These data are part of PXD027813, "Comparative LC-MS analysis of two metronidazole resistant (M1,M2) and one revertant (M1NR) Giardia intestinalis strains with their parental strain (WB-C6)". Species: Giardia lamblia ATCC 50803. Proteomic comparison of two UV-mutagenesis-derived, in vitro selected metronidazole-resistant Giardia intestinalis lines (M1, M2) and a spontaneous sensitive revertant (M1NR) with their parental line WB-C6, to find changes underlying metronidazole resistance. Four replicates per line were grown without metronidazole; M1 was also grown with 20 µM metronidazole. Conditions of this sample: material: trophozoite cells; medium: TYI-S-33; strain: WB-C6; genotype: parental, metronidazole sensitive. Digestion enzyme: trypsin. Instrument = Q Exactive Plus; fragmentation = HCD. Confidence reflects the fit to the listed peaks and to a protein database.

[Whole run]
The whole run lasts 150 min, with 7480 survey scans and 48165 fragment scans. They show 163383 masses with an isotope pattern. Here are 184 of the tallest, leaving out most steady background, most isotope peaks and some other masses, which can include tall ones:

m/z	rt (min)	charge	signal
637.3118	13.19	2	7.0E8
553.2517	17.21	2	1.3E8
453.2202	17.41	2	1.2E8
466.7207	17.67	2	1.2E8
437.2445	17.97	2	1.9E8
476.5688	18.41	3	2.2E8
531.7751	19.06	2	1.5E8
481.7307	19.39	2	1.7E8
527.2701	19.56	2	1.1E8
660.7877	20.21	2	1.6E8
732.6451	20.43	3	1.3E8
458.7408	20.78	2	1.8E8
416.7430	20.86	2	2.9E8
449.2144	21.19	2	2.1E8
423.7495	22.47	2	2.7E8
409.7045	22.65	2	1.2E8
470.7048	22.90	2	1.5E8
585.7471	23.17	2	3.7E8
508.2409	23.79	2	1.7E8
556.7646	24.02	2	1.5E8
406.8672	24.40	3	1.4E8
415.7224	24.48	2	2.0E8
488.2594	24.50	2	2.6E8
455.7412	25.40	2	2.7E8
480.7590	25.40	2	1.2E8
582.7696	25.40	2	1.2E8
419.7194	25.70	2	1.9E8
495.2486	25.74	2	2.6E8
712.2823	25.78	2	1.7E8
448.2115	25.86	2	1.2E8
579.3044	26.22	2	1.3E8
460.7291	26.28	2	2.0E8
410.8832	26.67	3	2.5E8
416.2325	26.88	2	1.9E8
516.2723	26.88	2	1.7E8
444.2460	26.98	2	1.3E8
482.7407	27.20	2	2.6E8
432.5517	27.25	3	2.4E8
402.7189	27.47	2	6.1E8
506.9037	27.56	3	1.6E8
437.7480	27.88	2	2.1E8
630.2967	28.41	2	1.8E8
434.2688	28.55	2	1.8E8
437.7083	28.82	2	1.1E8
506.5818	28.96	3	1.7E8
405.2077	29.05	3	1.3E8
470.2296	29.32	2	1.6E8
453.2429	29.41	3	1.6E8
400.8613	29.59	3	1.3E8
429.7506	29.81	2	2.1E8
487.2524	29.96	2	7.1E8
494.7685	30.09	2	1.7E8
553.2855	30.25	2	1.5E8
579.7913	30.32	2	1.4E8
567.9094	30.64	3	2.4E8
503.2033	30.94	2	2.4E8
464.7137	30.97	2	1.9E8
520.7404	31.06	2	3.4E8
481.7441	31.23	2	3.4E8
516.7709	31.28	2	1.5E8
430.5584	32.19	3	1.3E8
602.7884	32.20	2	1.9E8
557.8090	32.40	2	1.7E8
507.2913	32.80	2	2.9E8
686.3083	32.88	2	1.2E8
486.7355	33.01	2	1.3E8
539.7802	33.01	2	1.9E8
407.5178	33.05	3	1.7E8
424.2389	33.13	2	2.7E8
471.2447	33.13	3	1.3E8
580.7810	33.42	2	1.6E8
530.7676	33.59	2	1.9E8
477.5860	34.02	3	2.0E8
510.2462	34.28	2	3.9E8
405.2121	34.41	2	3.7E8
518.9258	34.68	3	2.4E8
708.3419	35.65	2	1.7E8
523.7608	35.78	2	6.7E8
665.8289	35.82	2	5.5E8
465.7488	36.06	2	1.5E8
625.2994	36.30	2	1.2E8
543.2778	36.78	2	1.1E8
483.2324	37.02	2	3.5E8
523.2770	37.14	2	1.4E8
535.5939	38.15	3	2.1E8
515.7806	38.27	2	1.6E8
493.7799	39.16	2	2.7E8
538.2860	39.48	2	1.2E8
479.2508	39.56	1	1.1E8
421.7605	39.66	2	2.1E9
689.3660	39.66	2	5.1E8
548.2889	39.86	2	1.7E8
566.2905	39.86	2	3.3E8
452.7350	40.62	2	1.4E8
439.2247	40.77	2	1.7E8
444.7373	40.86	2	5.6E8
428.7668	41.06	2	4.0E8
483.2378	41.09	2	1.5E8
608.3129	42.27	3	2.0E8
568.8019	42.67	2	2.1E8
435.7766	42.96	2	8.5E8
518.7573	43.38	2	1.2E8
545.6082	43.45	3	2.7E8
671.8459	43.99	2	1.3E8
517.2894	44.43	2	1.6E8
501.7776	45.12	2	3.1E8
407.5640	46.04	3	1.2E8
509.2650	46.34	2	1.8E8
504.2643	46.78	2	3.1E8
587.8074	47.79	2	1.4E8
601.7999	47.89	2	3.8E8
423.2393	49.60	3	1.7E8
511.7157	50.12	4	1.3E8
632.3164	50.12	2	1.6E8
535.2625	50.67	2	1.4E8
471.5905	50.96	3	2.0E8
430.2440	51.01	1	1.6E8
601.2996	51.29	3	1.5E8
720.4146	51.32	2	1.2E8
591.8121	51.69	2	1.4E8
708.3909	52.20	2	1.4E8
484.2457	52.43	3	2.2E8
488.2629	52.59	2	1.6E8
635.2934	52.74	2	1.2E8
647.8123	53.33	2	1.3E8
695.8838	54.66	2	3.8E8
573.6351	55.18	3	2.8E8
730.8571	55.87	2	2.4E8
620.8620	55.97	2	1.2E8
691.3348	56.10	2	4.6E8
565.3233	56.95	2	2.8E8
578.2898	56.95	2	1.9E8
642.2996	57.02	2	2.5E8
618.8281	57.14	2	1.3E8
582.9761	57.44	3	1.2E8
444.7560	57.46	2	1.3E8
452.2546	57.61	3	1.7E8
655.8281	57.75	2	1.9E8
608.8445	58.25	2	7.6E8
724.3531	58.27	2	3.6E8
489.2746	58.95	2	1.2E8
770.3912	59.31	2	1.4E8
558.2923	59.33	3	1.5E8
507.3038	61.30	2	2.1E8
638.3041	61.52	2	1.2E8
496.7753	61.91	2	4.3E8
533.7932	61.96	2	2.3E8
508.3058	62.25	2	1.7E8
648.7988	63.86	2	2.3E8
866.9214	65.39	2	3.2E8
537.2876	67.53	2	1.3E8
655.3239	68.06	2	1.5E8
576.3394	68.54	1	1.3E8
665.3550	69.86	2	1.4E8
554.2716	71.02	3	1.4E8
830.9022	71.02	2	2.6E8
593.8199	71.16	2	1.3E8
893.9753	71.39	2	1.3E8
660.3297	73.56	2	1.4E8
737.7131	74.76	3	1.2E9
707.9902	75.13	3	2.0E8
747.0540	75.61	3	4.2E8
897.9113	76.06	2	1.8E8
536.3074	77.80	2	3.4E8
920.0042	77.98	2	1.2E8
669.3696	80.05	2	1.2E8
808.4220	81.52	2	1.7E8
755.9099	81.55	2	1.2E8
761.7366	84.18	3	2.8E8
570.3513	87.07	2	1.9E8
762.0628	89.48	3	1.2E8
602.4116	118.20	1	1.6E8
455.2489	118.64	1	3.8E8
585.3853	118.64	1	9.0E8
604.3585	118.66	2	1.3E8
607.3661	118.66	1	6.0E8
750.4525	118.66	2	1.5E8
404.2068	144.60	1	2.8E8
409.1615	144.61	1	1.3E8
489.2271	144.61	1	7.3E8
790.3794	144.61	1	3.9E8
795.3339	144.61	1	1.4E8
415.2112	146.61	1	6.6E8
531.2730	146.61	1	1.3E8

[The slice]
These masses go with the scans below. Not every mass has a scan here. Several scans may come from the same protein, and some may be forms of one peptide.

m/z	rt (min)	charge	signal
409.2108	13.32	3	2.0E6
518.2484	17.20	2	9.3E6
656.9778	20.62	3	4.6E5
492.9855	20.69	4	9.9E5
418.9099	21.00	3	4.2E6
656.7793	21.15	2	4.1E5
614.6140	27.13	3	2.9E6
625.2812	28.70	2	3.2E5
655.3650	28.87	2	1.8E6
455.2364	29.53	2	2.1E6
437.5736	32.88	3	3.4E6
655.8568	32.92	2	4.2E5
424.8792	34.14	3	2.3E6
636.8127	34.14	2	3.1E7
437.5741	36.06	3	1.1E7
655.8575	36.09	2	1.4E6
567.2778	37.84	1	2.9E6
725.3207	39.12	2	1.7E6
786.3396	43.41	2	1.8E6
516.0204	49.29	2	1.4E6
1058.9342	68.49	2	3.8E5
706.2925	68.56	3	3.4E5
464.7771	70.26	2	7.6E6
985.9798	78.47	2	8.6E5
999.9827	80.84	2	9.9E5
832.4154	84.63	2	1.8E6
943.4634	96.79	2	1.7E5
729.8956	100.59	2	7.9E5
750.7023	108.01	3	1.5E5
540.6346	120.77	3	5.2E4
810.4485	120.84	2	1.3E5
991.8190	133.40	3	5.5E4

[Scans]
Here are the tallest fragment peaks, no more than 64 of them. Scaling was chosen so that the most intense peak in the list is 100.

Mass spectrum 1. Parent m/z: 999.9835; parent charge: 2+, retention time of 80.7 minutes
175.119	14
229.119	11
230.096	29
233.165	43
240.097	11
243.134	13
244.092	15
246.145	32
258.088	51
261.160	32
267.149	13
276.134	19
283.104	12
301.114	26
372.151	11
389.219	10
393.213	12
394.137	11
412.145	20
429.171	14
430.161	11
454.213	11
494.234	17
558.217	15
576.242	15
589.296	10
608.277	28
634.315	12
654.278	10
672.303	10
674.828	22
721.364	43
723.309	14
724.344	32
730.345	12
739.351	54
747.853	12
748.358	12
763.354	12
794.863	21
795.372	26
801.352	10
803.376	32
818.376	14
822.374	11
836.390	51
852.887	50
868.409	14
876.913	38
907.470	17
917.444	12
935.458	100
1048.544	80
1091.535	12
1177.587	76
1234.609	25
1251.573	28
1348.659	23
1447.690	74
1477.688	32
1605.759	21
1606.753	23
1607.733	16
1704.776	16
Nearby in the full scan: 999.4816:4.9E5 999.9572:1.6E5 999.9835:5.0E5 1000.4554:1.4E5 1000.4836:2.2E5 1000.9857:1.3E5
Leading candidate: no confident match

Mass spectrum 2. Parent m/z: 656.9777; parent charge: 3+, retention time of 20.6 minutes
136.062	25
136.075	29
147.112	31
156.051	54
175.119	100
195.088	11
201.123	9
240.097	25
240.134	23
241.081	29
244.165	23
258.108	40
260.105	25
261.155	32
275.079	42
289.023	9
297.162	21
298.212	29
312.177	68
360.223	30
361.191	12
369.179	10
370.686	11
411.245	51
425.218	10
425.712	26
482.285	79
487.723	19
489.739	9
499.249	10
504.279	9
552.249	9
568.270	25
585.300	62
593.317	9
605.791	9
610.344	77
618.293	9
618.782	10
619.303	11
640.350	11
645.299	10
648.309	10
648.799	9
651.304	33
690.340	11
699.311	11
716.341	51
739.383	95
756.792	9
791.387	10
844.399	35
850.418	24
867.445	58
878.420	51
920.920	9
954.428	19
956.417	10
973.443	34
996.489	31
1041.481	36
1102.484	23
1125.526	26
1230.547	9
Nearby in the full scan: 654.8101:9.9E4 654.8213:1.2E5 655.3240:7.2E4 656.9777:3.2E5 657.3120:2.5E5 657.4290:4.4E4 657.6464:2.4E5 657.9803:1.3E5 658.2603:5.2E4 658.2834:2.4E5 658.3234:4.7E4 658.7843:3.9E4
Leading candidate: KEQAQMQEEQEQAVHR [99%]
What each peak is: 175.119 = y1, 739.383 = y6, 482.285 = y4, 610.344 = y5, 312.177 = y2, 585.300 = b5, 867.445 = y7, 411.245 = y3, 716.341 = b6, 258.108 = int EQ, 844.399 = b7, 973.443 = b8, 651.304 = precursor-NH3+++, 996.489 = y8, 1125.526 = y9, 425.712 = y7-NH3++, 260.105 = int QM, 240.097 = int EQ-H2O, 568.270 = b5-NH3, 850.418 = y7-NH3, 240.134 = b2-H2O, 1102.484 = b9, 297.162 = y5-NH3++, 361.191 = y6-H2O++, 699.311 = b6-NH3, 956.417 = b8-NH3, 425.218 = y7-H2O++, 618.782 = y10-NH3++, 369.179 = b3-NH3, 1230.547 = b10, 593.317 = y5-NH3, 489.739 = y8-H2O++, 618.293 = y10-H2O++, 920.920 = y15++

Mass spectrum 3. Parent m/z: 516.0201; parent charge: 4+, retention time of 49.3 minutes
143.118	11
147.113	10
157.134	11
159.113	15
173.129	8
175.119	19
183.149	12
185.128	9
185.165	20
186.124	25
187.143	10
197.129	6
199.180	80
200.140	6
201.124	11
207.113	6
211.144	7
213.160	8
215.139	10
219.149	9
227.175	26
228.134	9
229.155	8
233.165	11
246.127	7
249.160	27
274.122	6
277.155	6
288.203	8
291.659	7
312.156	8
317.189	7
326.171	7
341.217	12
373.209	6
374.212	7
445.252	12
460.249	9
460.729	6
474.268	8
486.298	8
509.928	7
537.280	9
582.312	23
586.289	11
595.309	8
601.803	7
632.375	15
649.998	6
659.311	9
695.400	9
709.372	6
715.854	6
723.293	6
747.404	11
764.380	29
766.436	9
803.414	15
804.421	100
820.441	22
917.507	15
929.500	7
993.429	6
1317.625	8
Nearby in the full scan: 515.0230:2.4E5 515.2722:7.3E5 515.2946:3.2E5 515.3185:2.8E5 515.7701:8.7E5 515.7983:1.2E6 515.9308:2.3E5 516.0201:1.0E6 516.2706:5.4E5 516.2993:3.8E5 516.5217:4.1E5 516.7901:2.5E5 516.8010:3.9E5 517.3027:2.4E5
Leading candidate: IYAGKPLDGSEYAIHQAAR with an M+1 precursor [99%]
What each peak is: 764.380 = y14++, 249.160 = a2, 582.312 = y5, 175.119 = y1, 445.252 = y4, 695.400 = y6, 766.436 = y7, 659.311 = y12++, 1317.625 = y12, 595.309 = y17+++, 291.659 = y5++, 509.928 = y14+++, 601.803 = y11++, 929.500 = y8, 326.171 = int PLD, 317.189 = y3, 277.155 = b2, 715.854 = y13++

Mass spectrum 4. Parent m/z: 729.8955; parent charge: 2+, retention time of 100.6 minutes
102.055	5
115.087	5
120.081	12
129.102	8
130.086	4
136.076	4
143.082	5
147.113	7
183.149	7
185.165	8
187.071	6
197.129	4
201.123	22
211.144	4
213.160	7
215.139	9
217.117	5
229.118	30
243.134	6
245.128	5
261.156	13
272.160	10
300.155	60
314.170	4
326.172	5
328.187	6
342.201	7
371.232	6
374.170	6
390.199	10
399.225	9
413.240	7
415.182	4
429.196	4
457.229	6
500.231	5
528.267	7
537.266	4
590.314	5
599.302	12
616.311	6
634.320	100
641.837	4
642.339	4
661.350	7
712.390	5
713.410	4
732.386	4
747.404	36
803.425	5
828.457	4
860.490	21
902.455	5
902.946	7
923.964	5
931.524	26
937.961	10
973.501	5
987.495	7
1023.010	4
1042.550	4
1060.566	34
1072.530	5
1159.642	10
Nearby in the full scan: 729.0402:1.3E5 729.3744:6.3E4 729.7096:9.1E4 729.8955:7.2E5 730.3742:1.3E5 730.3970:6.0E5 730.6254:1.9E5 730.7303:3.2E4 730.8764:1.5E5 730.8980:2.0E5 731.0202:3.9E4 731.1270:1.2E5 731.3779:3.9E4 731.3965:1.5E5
Leading candidate: ADIVEALLPFEGGK [99%]
What each peak is: 634.320 = y6, 300.155 = b3, 747.404 = y7, 1060.566 = y10, 229.118 = int DI, 931.524 = y9, 201.123 = int DI-CO, 860.490 = y8, 261.156 = y3, 599.302 = b6, 120.081 = Imm-F, 272.160 = a3, 1159.642 = y11, 390.199 = y4, 399.225 = b4, 129.102 = y1-H2O, 185.165 = int IV-CO, 342.201 = int IVE, 213.160 = int IV, 528.267 = b5, 413.240 = int IVEA, 147.113 = y1, 183.149 = int LP-CO, 374.170 = int PFE, 187.071 = b2, 328.187 = int DIV, 457.229 = int DIVE, 616.311 = y6-H2O, 712.390 = b7, 102.055 = Imm-E, 245.128 = int PF, 314.170 = int EAL, 130.086 = y1-NH3, 537.266 = y5, 1042.550 = y10-H2O, 211.144 = int LP

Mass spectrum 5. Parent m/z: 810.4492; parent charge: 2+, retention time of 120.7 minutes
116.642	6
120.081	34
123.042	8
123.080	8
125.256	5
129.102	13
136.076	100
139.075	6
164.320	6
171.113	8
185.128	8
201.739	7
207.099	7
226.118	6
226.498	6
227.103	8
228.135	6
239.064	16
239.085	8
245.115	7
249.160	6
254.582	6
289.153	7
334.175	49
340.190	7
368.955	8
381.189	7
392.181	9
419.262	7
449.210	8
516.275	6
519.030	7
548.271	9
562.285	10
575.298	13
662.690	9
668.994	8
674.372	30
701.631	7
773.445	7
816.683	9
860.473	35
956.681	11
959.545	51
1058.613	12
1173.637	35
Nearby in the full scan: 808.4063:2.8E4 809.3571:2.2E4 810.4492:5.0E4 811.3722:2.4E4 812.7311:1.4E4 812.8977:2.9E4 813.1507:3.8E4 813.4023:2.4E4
Leading candidate: LGYLDVVSVVLDAEK [99%]
What each peak is: 136.076 = Imm-Y, 959.545 = y9, 334.175 = b3, 1173.637 = y11, 860.473 = y8, 674.372 = y6, 575.298 = y5, 129.102 = y1-H2O, 1058.613 = y10, 562.285 = b5, 392.181 = int YLD, 171.113 = b2, 773.445 = y7

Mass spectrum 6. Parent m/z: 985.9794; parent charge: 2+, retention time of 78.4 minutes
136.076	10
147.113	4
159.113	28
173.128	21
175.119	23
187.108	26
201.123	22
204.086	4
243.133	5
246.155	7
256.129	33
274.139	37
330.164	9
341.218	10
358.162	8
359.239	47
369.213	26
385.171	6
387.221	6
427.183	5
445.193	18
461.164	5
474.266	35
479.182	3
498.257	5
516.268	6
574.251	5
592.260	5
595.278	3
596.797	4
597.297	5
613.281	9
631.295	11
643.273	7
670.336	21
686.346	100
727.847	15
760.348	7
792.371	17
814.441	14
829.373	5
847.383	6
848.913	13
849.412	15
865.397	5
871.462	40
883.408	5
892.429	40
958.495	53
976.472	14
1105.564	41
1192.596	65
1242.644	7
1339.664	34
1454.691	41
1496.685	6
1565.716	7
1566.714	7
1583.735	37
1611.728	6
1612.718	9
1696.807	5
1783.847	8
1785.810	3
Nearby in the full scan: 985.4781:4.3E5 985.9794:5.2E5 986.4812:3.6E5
Leading candidate: SVSIEDFSFSGKPDDLAR with an M+1 precursor [99%]
What each peak is: 686.346 = y6, 1192.596 = y11, 958.495 = y9, 359.239 = y3, 1105.564 = y10, 1454.691 = y13, 871.462 = y8, 892.429 = y16++, 1583.735 = y14, 274.139 = b3, 474.266 = y4, 1339.664 = y12, 256.129 = b3-H2O, 159.113 = a2, 369.213 = b4-H2O, 187.108 = b2, 175.119 = y1, 201.123 = int SI, 670.336 = y12++, 173.128 = int SI-CO, 445.193 = int SIED, 792.371 = y14++, 849.412 = y15++ iso1, 727.847 = y13++, 814.441 = y7, 976.472 = precursor-H2O++, 848.913 = y15++, 631.295 = b6, 330.164 = int SIE, 1612.718 = b15 iso1, 613.281 = b6-H2O, 1783.847 = y16, 358.162 = int IED, 246.155 = y2, 1566.714 = y14-NH3, 760.348 = b7-H2O, 1565.716 = y14-H2O, 1611.728 = b15, 847.383 = b8-H2O, 1496.685 = b14, 387.221 = b4, 516.268 = b5, 1696.807 = y15, 865.397 = b8, 498.257 = b5-H2O, 597.297 = y11++ iso1, 243.133 = int IE, 596.797 = y11++

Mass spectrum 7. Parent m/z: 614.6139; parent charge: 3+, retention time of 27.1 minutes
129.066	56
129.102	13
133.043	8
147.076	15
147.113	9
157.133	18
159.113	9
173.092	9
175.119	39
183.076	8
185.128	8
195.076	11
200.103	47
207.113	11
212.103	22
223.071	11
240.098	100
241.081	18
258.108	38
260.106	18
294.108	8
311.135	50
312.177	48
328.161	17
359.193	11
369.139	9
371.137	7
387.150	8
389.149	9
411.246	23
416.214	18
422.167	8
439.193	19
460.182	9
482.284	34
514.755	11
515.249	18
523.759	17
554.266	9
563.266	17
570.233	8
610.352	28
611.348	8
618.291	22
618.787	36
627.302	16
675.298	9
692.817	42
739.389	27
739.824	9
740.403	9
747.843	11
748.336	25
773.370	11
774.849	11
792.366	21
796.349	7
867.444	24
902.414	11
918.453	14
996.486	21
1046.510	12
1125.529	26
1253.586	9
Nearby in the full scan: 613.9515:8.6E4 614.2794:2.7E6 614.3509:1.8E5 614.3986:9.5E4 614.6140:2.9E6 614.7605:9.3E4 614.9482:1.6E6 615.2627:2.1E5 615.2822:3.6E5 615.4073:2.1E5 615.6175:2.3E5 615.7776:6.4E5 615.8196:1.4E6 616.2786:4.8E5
Leading candidate: EQAQMQEEQEQAVHR with an M+1 precursor [99%]
What each peak is: 240.098 = b2-H2O, 311.135 = b3-H2O, 312.177 = y2, 200.103 = int QA, 692.817 = y11++, 175.119 = y1, 258.108 = b2, 618.787 = y10-NH3++, 482.284 = y4, 739.389 = y6, 1125.529 = y9, 748.336 = y12-NH3++, 867.444 = y7, 411.246 = y3, 618.291 = y10-H2O++, 792.366 = y13++, 996.486 = y8, 439.193 = b4-H2O, 241.081 = b2-NH3, 260.106 = int QM, 563.266 = y9++, 328.161 = int QAQ, 627.302 = y10++, 747.843 = y12-H2O++, 1253.586 = y10, 389.149 = int MQE, 554.266 = y9-H2O++, 369.139 = int QEE-H2O, 387.150 = int QEE, 570.233 = b5-H2O, 371.137 = int MQE-H2O

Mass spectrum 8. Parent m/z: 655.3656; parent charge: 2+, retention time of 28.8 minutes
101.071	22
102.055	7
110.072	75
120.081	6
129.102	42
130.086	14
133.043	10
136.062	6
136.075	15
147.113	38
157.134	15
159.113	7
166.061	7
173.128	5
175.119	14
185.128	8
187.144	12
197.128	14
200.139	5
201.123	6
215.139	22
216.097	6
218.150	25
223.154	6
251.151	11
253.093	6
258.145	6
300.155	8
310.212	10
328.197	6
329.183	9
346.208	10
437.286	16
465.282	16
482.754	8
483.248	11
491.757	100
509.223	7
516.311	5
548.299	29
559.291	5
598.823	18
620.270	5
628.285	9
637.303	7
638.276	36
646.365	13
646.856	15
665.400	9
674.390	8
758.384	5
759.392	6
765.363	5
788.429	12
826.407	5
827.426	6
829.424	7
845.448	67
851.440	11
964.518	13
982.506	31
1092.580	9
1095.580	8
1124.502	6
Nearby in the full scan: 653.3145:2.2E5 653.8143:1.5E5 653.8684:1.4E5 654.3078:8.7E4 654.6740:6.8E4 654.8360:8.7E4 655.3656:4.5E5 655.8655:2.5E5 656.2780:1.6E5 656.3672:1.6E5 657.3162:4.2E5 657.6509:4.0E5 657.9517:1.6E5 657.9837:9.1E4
Leading candidate: ITIHGNGTGLQAK [99%]
What each peak is: 491.757 = y10++, 110.072 = Imm-H, 845.448 = y9, 129.102 = y1-H2O, 147.113 = y1, 982.506 = y10, 548.299 = y11++, 218.150 = y2, 101.071 = Imm-Q, 215.139 = b2, 598.823 = y12++, 465.282 = b4, 437.286 = a4, 646.856 = precursor-NH3++, 197.128 = b2-H2O, 130.086 = y1-NH3, 646.365 = precursor-H2O++, 964.518 = b10, 788.429 = y8, 187.144 = a2, 851.440 = b9, 483.248 = y10-NH3++, 251.151 = int IH, 346.208 = y3, 310.212 = b3-H2O, 1092.580 = b11, 329.183 = y3-NH3, 674.390 = y7, 482.754 = y10-H2O++, 1095.580 = y11, 328.197 = y3-H2O, 223.154 = int IH-CO, 216.097 = int GTG, 201.123 = y2-NH3, 200.139 = y2-H2O, 516.311 = y5

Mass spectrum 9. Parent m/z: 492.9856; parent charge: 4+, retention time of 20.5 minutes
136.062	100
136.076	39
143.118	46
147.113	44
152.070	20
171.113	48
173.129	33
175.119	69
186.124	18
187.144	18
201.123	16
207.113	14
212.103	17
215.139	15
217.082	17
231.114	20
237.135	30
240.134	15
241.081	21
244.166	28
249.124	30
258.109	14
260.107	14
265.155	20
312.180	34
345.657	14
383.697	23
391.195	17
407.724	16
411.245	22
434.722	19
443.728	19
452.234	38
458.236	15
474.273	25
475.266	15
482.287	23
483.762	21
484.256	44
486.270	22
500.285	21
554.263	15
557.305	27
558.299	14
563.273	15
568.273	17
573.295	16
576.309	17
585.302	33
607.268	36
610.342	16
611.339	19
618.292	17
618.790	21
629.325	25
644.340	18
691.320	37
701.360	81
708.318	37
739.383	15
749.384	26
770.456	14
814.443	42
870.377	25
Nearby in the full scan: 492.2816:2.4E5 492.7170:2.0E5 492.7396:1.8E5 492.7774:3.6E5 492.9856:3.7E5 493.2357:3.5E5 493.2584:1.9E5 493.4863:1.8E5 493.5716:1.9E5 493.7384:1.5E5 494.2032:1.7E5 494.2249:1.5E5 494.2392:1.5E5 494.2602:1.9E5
Same neutral mass as scan 2, in a different charge state and at about the same time. Recurring here: that scan's b5, y1, y2, y3, y4, y5 and y6.
Leading candidate: KEQAQMQEEQEQAVHR [99%]
What each peak is: 175.119 = y1, 607.268 = b10-NH3++, 312.180 = y2, 585.302 = b5, 557.305 = a5, 482.287 = y4, 411.245 = y3, 618.790 = y10-NH3++, 618.292 = y10-H2O++, 568.273 = b5-NH3, 610.342 = y5, 739.383 = y6, 563.273 = y9++, 240.134 = b2-H2O, 554.263 = y9-H2O++

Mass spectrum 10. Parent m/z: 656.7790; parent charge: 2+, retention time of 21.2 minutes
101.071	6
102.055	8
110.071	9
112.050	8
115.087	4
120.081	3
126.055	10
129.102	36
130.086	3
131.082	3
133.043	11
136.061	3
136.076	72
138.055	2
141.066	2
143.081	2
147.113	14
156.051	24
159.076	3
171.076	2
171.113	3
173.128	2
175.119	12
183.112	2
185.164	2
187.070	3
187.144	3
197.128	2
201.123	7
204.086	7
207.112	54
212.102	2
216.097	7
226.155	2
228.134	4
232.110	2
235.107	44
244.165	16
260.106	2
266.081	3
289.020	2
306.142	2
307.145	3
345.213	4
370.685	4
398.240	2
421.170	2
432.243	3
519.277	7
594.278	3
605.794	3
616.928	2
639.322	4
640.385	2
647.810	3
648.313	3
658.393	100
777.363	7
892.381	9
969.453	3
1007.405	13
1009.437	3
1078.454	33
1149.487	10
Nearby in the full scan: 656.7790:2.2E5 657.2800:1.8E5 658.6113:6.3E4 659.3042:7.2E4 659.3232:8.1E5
Leading candidate: YAADDEESSTPK [99%]
What each peak is: 136.076 = Imm-Y, 207.112 = a2, 235.107 = b2, 129.102 = y1-H2O, 1078.454 = y10, 244.165 = y2, 147.113 = y1, 1007.405 = y9, 1149.487 = y11, 892.381 = y8, 102.055 = Imm-E, 777.363 = y7, 519.277 = y5, 345.213 = y3, 115.087 = int AA-CO, 648.313 = y6, 159.076 = int AD-CO, 432.243 = y4, 130.086 = y1-NH3, 187.070 = int AD, 226.155 = y2-H2O, 306.142 = b3, 143.081 = int AA, 421.170 = b4

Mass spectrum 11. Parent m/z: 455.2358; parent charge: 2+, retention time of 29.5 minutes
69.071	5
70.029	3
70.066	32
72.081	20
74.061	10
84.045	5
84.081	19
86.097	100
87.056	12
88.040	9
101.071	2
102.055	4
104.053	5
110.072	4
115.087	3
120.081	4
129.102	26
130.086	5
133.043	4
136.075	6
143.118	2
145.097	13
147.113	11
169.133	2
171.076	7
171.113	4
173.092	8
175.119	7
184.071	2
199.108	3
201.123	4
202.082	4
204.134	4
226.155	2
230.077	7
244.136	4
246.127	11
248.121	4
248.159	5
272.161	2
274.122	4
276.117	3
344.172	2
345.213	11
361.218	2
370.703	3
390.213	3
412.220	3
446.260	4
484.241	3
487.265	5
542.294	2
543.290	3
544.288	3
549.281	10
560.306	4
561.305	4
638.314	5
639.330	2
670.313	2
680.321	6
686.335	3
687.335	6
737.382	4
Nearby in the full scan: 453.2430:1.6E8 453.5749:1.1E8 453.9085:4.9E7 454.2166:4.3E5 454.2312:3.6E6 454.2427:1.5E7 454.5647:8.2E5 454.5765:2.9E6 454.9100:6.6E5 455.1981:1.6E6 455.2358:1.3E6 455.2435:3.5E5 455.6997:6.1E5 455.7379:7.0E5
Leading candidate: TAVADGFTK [45%]
What each peak is: 129.102 = y1-H2O, 72.081 = Imm-V, 84.081 = Imm-K-NH3, 145.097 = a2, 147.113 = y1, 74.061 = a1, 88.040 = Imm-D, 173.092 = b2, 130.086 = y1-NH3, 248.159 = y2, 638.314 = y6, 120.081 = Imm-F, 737.382 = y7, 272.161 = b3

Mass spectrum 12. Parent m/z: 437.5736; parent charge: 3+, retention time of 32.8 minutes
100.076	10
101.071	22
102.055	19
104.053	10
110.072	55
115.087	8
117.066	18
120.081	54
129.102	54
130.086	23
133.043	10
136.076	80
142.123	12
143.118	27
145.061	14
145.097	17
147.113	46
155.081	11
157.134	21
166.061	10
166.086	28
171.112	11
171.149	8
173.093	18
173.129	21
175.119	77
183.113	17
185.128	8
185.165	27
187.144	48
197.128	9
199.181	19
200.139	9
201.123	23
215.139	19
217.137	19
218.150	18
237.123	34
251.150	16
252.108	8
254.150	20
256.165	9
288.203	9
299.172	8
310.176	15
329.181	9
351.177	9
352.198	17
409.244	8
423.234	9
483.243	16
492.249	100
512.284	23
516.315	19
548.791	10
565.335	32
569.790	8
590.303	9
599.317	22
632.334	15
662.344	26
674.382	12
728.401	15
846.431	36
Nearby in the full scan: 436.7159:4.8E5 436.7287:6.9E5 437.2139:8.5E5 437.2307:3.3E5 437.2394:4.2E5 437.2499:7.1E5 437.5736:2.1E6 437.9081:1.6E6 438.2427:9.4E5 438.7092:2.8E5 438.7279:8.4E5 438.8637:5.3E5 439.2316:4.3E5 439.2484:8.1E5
Compared with scan 8, this peptide measures about 0.98 Da heavier. Shared peaks include that scan's b2, y1, y2, y5 and y7. Moved by the same mass, divided by the ion's charge: scan 8's y9 to 846.431, y10++ to 492.249, y11++ to 548.791, y12++ to 599.317.
Leading candidate: ITIHGN(deam)GTGLQAK [98%]
What each peak is: 492.249 = y10++, 110.072 = Imm-H, 129.102 = y1-H2O, 187.144 = a2, 147.113 = y1, 846.431 = y9, 201.123 = y2-NH3, 130.086 = y1-NH3, 599.317 = y12++, 101.071 = Imm-Q, 516.315 = y5, 215.139 = b2, 218.150 = y2, 352.198 = int TIH, 483.243 = y10-H2O++, 674.382 = y7, 548.791 = y11++, 329.181 = y3-NH3, 197.128 = b2-H2O, 200.139 = y2-H2O, 299.172 = int GLQ

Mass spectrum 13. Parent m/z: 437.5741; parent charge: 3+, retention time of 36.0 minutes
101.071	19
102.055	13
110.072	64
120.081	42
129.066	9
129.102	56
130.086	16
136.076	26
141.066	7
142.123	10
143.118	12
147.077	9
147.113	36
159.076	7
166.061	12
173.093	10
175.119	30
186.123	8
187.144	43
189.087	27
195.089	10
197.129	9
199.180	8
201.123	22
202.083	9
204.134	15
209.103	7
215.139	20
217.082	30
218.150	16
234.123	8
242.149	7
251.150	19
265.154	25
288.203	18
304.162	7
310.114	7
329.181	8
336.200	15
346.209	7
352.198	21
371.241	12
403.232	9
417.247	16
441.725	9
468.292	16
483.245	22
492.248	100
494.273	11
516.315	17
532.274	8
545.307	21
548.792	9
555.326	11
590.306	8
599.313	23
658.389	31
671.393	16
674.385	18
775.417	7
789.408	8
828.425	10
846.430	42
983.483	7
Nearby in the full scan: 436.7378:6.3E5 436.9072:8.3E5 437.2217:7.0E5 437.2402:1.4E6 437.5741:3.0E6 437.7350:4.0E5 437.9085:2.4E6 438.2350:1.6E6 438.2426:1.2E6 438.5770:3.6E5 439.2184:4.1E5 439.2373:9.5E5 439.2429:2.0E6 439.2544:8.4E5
Same precursor as scan 12, but 3 min later. Recurring here: scan 12's y1, y2, y5, y7, y9, y10++, y11++ and y12++.
Leading candidate: ITIHGN(deam)GTGLQAK [99%]
What each peak is: 492.248 = y10++, 110.072 = Imm-H, 129.102 = y1-H2O, 187.144 = a2, 846.430 = y9, 147.113 = y1, 599.313 = y12++, 483.245 = y10-H2O++, 201.123 = y2-NH3, 352.198 = int TIH, 215.139 = b2, 101.071 = Imm-Q, 251.150 = int IH, 674.385 = y7, 516.315 = y5, 218.150 = y2, 130.086 = y1-NH3, 828.425 = y9-H2O, 195.089 = int HG, 548.792 = y11++, 197.129 = b2-H2O, 329.181 = y3-NH3, 590.306 = y12-H2O++, 789.408 = y8, 141.066 = int GT-H2O, 159.076 = int GT, 983.483 = y10, 346.209 = y3, 242.149 = int LQ, 310.114 = int HGN(deam)

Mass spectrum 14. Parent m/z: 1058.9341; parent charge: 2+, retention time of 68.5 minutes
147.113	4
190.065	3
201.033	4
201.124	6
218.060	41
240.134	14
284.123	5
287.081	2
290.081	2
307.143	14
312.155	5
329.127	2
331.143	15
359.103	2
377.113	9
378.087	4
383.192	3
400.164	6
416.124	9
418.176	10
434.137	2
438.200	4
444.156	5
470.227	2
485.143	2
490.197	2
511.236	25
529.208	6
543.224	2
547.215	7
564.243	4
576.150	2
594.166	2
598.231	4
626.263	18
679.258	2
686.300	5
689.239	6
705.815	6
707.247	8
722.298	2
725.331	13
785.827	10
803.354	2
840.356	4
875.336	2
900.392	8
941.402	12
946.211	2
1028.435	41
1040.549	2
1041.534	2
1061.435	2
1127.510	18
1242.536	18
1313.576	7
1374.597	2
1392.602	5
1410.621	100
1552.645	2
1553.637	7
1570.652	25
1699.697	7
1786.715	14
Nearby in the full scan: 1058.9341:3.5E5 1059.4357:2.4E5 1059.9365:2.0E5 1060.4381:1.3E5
Leading candidate: GC(cam)ISEC(cam)PADVSTDVDGFC(cam)K [99%]
What each peak is: 1410.621 = y13, 218.060 = b2, 1028.435 = y9, 1570.652 = y14, 511.236 = y4, 1242.536 = y11, 626.263 = y5, 1127.510 = y10, 331.143 = b3, 307.143 = y2, 1786.715 = y16, 725.331 = y6, 941.402 = y8, 418.176 = b4, 785.827 = y14++, 377.113 = int SEC(cam), 707.247 = b6, 547.215 = b5, 1699.697 = y15, 1313.576 = y12, 1553.637 = y14-NH3, 705.815 = y13++, 529.208 = b5-H2O, 400.164 = b4-H2O, 201.124 = int IS, 689.239 = b6-H2O, 1392.602 = y13-H2O, 284.123 = int PAD, 444.156 = int C(cam)PAD, 840.356 = y7, 147.113 = y1, 383.192 = int PADV, 190.065 = a2, 290.081 = int EC(cam), 329.127 = int C(cam)PA, 490.197 = int C(cam)ISE, 359.103 = int SEC(cam)-H2O, 679.258 = a6, 1552.645 = y14-H2O, 470.227 = int PADVS, 875.336 = b8

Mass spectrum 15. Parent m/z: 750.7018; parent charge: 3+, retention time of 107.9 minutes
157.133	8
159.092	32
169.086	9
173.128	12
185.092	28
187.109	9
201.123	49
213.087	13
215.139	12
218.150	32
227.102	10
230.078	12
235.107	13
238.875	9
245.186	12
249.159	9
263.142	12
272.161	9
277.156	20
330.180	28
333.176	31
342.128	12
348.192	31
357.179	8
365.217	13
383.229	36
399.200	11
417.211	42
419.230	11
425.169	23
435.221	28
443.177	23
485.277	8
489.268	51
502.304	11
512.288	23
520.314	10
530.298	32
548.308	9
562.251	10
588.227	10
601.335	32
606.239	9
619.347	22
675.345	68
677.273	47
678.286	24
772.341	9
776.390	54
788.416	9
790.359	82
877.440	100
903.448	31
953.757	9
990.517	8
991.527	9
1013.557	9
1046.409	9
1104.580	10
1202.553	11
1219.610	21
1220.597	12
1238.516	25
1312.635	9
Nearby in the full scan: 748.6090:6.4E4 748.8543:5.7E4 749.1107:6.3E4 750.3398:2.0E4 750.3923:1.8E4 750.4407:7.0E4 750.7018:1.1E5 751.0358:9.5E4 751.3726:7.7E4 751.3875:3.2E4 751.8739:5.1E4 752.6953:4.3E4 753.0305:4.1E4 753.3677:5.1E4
Leading candidate: DPETYALLQDNLTTWGVDAK [99%]
What each peak is: 877.440 = y8, 790.359 = b7, 675.345 = y6, 776.390 = y7, 489.268 = y5, 201.123 = y2-NH3, 677.273 = b6, 159.092 = Imm-W, 218.150 = y2, 348.192 = int YAL, 903.448 = b8, 333.176 = y3, 185.092 = a2, 425.169 = b4-H2O, 443.177 = b4, 1219.610 = y11, 235.107 = int YA, 213.087 = b2, 230.078 = int DN, 215.139 = int LT, 342.128 = b3, 1202.553 = y11-NH3, 588.227 = b5-H2O, 562.251 = int PETYA, 227.102 = int PE, 1104.580 = y10, 991.527 = y9 iso1, 606.239 = b5, 772.341 = b7-H2O, 990.517 = y9, 357.179 = int LQD

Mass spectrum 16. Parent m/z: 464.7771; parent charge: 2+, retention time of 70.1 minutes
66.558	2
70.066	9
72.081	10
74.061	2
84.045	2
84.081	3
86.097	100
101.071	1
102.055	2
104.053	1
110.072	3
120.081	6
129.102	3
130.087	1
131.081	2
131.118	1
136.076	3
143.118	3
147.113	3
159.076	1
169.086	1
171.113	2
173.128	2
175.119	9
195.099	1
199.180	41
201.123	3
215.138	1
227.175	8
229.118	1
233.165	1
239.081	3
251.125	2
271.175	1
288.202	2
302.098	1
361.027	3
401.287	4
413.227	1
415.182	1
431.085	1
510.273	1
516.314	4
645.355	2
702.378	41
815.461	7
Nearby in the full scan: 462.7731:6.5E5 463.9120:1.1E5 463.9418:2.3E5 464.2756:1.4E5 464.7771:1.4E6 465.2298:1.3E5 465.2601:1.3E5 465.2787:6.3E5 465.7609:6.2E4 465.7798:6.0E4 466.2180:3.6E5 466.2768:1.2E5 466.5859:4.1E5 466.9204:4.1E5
Leading candidate: LLGEDLLR [99%]
What each peak is: 86.097 = Imm-L/I, 199.180 = a2, 702.378 = y6, 175.119 = y1, 227.175 = b2, 815.461 = y7, 401.287 = y3, 516.314 = y4, 201.123 = int DL-CO, 143.118 = int LG-CO, 84.045 = Imm-E-H2O, 171.113 = int LG, 645.355 = y5, 102.055 = Imm-E, 288.202 = y2, 415.182 = int LGED, 302.098 = int GED, 229.118 = int DL, 271.175 = y2-NH3

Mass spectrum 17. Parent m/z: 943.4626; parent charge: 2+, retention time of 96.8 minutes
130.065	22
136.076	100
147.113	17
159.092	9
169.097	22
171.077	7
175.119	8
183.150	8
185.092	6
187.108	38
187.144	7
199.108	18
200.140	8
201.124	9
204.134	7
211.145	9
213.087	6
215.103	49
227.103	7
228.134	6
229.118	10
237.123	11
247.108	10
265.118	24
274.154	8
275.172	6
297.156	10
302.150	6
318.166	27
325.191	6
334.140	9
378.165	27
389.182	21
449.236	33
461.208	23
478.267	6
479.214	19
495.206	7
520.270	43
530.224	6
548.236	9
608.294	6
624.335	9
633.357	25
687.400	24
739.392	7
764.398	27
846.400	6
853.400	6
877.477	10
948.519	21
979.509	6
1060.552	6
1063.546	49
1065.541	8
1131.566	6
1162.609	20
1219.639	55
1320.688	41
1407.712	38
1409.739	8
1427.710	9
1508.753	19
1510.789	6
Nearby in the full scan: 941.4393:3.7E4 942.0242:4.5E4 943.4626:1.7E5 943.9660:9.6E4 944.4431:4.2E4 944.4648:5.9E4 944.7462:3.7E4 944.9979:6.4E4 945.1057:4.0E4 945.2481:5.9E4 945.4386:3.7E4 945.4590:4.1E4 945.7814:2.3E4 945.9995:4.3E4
Leading candidate: DVYTSTGVDALMLASSAGK [99%]
What each peak is: 136.076 = Imm-Y, 1219.639 = y13, 1063.546 = y11, 215.103 = b2, 520.270 = y6, 1320.688 = y14, 1407.712 = y15, 187.108 = a2, 449.236 = y5, 764.398 = y8, 378.165 = b3, 633.357 = y7, 265.118 = int YT, 461.208 = b4-H2O, 948.519 = y10, 1162.609 = y12, 1508.753 = y16, 479.214 = b4, 147.113 = y1, 237.123 = int YT-CO, 877.477 = y9, 247.108 = int YT-H2O, 548.236 = b5-H2O, 204.134 = y2, 275.172 = y3

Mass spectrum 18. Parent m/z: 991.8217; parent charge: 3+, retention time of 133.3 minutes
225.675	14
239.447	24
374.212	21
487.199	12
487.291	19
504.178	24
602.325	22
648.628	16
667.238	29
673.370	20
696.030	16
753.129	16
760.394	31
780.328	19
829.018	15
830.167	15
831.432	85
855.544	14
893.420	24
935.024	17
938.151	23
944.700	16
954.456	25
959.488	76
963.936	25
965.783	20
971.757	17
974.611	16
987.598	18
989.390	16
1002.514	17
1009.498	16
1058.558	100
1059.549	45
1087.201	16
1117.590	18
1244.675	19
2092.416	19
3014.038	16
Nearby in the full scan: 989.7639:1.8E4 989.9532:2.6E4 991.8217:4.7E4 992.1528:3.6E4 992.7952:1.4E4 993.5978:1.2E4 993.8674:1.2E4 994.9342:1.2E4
Leading candidate: DVC(cam)EYLLNESVYELSVVQASADIAQR with an M+2 precursor [98%]
What each peak is: 1058.558 = y10, 831.432 = y8, 959.488 = y9, 760.394 = y7, 667.238 = b5, 504.178 = b4, 893.420 = b7, 602.325 = y5, 374.212 = y3, 673.370 = y6, 780.328 = b6, 1244.675 = y12, 487.291 = y4

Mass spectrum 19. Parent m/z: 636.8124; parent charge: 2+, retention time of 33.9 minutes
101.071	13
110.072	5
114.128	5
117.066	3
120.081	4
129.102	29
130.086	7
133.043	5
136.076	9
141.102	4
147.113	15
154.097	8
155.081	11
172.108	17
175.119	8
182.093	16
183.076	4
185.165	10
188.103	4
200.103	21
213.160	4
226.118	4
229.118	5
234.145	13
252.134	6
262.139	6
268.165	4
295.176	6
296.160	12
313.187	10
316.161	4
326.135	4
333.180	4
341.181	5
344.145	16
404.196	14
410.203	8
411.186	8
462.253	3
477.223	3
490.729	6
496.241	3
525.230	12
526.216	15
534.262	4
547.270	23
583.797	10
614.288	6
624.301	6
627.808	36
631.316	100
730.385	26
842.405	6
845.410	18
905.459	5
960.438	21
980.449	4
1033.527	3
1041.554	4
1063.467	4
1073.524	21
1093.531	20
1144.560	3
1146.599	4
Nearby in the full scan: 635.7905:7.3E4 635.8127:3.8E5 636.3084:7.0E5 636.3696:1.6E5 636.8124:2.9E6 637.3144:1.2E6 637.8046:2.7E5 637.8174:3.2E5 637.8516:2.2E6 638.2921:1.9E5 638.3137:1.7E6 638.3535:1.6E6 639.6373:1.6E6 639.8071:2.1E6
Leading candidate: QALDDVPNSSAR [99%]
What each peak is: 631.316 = y6, 627.808 = precursor-H2O++, 730.385 = y7, 960.438 = y9, 1073.524 = y10, 200.103 = b2, 845.410 = y8, 172.108 = a2, 344.145 = int LDD, 182.093 = b2-H2O, 526.216 = b5-NH3, 101.071 = a1, 296.160 = b3-NH3, 525.230 = b5-H2O, 313.187 = b3, 175.119 = y1, 411.186 = b4-NH3, 410.203 = b4-H2O, 614.288 = y6-NH3, 295.176 = b3-H2O, 624.301 = b6-H2O, 229.118 = int LD, 534.262 = y5, 316.161 = y6++, 183.076 = b2-NH3, 1144.560 = y11

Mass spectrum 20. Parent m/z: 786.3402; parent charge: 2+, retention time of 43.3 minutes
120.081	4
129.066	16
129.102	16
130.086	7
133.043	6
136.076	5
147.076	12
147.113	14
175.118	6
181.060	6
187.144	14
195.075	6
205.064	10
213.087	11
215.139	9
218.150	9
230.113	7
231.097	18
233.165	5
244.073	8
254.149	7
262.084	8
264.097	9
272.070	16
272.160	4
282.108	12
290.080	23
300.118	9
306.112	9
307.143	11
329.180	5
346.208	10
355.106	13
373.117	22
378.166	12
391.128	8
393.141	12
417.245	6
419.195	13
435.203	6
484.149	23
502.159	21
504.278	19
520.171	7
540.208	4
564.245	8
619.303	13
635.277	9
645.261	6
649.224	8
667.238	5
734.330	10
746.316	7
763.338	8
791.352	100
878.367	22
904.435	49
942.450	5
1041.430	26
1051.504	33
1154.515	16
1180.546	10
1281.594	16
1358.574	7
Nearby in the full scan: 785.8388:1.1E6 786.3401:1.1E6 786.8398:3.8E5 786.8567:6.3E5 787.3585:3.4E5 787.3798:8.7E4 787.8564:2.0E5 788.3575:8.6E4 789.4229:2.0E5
Leading candidate: EC(cam)TEFIGDDSAQAK with an M+1 precursor [99%]
What each peak is: 791.352 = y8, 904.435 = y9, 1051.504 = y10, 290.080 = b2, 373.117 = b3-H2O, 502.159 = b4-H2O, 504.278 = y5, 231.097 = int TE, 1281.594 = y12, 129.102 = y1-H2O, 272.070 = b2-H2O, 147.113 = y1, 619.303 = y6, 378.166 = int TEF, 213.087 = int TE-H2O, 346.208 = y3, 1180.546 = y11, 734.330 = y7, 218.150 = y2, 391.128 = b3, 262.084 = a2, 649.224 = b5-H2O, 520.171 = b4, 130.086 = y1-NH3, 133.043 = Imm-C(cam), 417.245 = y4, 667.238 = b5, 329.180 = y3-NH3, 120.081 = Imm-F

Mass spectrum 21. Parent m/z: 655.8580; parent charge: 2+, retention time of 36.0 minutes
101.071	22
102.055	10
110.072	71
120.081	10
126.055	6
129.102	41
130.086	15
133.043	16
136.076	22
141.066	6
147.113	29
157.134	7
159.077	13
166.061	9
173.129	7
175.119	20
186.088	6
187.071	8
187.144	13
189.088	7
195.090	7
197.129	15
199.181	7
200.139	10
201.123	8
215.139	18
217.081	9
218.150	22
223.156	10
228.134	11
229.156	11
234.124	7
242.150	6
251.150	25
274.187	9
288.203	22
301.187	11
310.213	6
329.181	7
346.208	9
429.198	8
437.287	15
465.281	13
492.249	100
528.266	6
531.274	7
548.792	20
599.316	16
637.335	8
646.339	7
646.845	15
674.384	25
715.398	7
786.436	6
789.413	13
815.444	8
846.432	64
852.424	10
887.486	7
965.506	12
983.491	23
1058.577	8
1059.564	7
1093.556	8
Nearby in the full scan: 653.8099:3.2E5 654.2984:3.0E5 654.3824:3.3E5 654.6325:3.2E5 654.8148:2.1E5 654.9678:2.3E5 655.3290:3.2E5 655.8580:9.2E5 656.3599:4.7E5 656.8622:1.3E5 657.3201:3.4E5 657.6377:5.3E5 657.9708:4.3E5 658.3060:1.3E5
Same neutral mass as scan 13, at another charge and at about the same time. Shared peaks include that scan's y3, y7, y8, y9, y10, y10++, y11++ and y12++.
Leading candidate: ITIHGN(deam)GTGLQAK [99%]
What each peak is: 492.249 = y10++, 110.072 = Imm-H, 846.432 = y9, 129.102 = y1-H2O, 147.113 = y1, 251.150 = int IH, 674.384 = y7, 983.491 = y10, 218.150 = y2, 101.071 = Imm-Q, 548.792 = y11++, 215.139 = b2, 599.316 = y12++, 646.845 = precursor-H2O++, 197.129 = b2-H2O, 437.287 = a4, 130.086 = y1-NH3, 789.413 = y8, 465.281 = b4, 187.144 = a2, 159.077 = int GT, 965.506 = b10, 852.424 = b9, 200.139 = y2-H2O, 223.156 = int IH-CO, 346.208 = y3, 637.335 = b6, 201.123 = y2-NH3, 1093.556 = b11, 329.181 = y3-NH3, 242.150 = int LQ, 310.213 = b3-H2O, 141.066 = int GT-H2O

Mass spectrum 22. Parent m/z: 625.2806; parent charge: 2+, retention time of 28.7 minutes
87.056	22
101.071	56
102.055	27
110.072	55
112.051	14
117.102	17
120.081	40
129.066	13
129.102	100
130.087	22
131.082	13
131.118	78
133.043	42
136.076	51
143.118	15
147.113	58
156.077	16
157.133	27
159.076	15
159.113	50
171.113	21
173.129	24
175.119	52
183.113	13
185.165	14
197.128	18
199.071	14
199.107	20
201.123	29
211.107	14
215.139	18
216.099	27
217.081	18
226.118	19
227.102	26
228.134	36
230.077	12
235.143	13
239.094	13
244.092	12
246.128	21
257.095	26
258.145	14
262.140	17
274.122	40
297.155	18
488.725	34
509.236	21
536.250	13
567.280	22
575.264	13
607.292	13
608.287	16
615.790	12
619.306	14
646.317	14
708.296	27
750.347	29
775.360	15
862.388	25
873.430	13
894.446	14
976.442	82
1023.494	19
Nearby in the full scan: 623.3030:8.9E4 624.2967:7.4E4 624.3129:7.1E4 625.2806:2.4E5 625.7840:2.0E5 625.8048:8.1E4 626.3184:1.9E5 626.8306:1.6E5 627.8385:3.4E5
Leading candidate: LC(cam)PEMGASQEK [80%]
What each peak is: 129.102 = y1-H2O, 976.442 = y9, 147.113 = y1, 101.071 = Imm-Q, 133.043 = Imm-C(cam), 274.122 = b2, 488.725 = y9++, 750.347 = y7, 102.055 = Imm-E, 130.087 = y1-NH3, 246.128 = a2, 619.306 = y6, 258.145 = y2-H2O

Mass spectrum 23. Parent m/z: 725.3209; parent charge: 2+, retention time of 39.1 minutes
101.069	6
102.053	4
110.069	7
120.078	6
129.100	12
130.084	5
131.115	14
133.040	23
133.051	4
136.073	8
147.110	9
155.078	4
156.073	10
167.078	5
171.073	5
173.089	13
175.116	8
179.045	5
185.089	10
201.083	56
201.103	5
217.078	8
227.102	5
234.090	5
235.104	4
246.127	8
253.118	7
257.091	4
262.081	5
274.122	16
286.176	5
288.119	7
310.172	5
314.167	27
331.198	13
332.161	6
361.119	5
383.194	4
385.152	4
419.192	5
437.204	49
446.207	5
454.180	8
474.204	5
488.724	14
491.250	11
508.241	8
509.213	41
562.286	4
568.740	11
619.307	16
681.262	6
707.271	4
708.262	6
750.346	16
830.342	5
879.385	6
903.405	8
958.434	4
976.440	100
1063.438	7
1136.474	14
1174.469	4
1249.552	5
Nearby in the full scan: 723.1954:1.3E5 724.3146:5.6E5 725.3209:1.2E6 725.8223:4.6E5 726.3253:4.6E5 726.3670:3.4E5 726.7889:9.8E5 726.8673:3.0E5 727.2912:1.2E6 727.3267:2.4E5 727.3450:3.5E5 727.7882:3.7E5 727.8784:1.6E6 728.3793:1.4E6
Leading candidate: AELC(cam)PEMGASQEK [99%]
What each peak is: 976.440 = y9, 201.083 = b2, 314.167 = b3, 750.346 = y7, 619.307 = y6, 274.122 = int LC(cam), 488.724 = y9++, 1136.474 = y10, 173.089 = a2, 568.740 = y10++, 491.250 = y4, 246.127 = int LC(cam)-CO, 879.385 = y8, 227.102 = int PE, 1249.552 = y11, 286.176 = a3, 446.207 = a4, 474.204 = b4, 958.434 = y9-H2O, 562.286 = y5, 1174.469 = b11

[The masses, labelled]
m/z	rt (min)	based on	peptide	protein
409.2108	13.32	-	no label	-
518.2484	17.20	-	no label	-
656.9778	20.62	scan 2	KEQAQMQEEQEQAVHR	Ankyrin repeat protein 1 (A8BXB8)
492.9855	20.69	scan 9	KEQAQMQEEQEQAVHR	Ankyrin repeat protein 1 (A8BXB8)
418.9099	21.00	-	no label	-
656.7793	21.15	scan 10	YAADDEESSTPK	Ankyrin repeat protein 1 (A8BXB8)
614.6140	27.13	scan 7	EQAQMQEEQEQAVHR with an M+1 precursor	Ankyrin repeat protein 1 (A8BXB8)
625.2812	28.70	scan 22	LC(cam)PEMGASQEK (uncertain)	Ankyrin repeat protein 1 (A8BXB8), if the peptide is right
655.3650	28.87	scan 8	ITIHGNGTGLQAK	Transketolase (A8BVD3)
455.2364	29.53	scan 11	TAVADGFTK (only a guess)	Transketolase (A8BVD3), if the peptide is right
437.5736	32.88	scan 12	ITIHGN(deam)GTGLQAK	Transketolase (A8BVD3)
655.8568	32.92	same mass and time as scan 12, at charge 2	ITIHGN(deam)GTGLQAK	Transketolase (A8BVD3)
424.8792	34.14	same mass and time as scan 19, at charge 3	QALDDVPNSSAR	Transketolase (A8BVD3)
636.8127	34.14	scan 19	QALDDVPNSSAR	Transketolase (A8BVD3)
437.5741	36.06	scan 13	ITIHGN(deam)GTGLQAK	Transketolase (A8BVD3)
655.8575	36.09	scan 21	ITIHGN(deam)GTGLQAK	Transketolase (A8BVD3)
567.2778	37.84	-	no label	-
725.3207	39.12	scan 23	AELC(cam)PEMGASQEK	Ankyrin repeat protein 1 (A8BXB8)
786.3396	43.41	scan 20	EC(cam)TEFIGDDSAQAK with an M+1 precursor	Ankyrin repeat protein 1 (A8BXB8)
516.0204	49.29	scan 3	IYAGKPLDGSEYAIHQAAR with an M+1 precursor	Ankyrin repeat protein 1 (A8BXB8)
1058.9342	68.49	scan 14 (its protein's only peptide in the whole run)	GC(cam)ISEC(cam)PADVSTDVDGFC(cam)K	VSP (A0A644F2P0) (rests on one peptide)
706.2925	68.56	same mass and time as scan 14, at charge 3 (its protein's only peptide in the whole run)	GC(cam)ISEC(cam)PADVSTDVDGFC(cam)K	VSP (A0A644F2P0) (rests on one peptide)
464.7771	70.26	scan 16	LLGEDLLR	Ankyrin repeat protein 1 (A8BXB8)
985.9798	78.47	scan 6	SVSIEDFSFSGKPDDLAR with an M+1 precursor	Transketolase (A8BVD3)
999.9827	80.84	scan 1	no label	-
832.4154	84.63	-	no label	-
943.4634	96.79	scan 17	DVYTSTGVDALMLASSAGK	Ankyrin repeat protein 1 (A8BXB8)
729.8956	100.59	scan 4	ADIVEALLPFEGGK	Ankyrin repeat protein 1 (A8BXB8)
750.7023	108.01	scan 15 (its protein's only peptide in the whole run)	DPETYALLQDNLTTWGVDAK	Trimethylguanosine synthase (A8BW33) (rests on one peptide)
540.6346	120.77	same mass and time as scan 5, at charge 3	LGYLDVVSVVLDAEK	Ankyrin repeat protein 1 (A8BXB8)
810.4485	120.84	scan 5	LGYLDVVSVVLDAEK	Ankyrin repeat protein 1 (A8BXB8)
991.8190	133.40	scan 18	DVC(cam)EYLLNESVYELSVVQASADIAQR with an M+2 precursor	Ankyrin repeat protein 1 (A8BXB8)

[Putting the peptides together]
- Scans 2, 3, 4, 5, 7, 9, 10, 16, 17, 18, 20 and 23: 11 peptides of Ankyrin repeat protein 1 (GL50803_007414, A8BXB8). These scans cover residues 25-43, 47-60, 75-108, 141-166, 186-215, 252-264, 276-287 and 344-351 of its 370 residues. Scan 22 may belong here too.
- Scans 6, 8, 12, 13, 19 and 21: 3 peptides of Transketolase (GL50803_009704, A8BVD3). These scans cover residues 520-532, 551-562 and 670-687 of its 719 residues. Scan 11 may belong here too.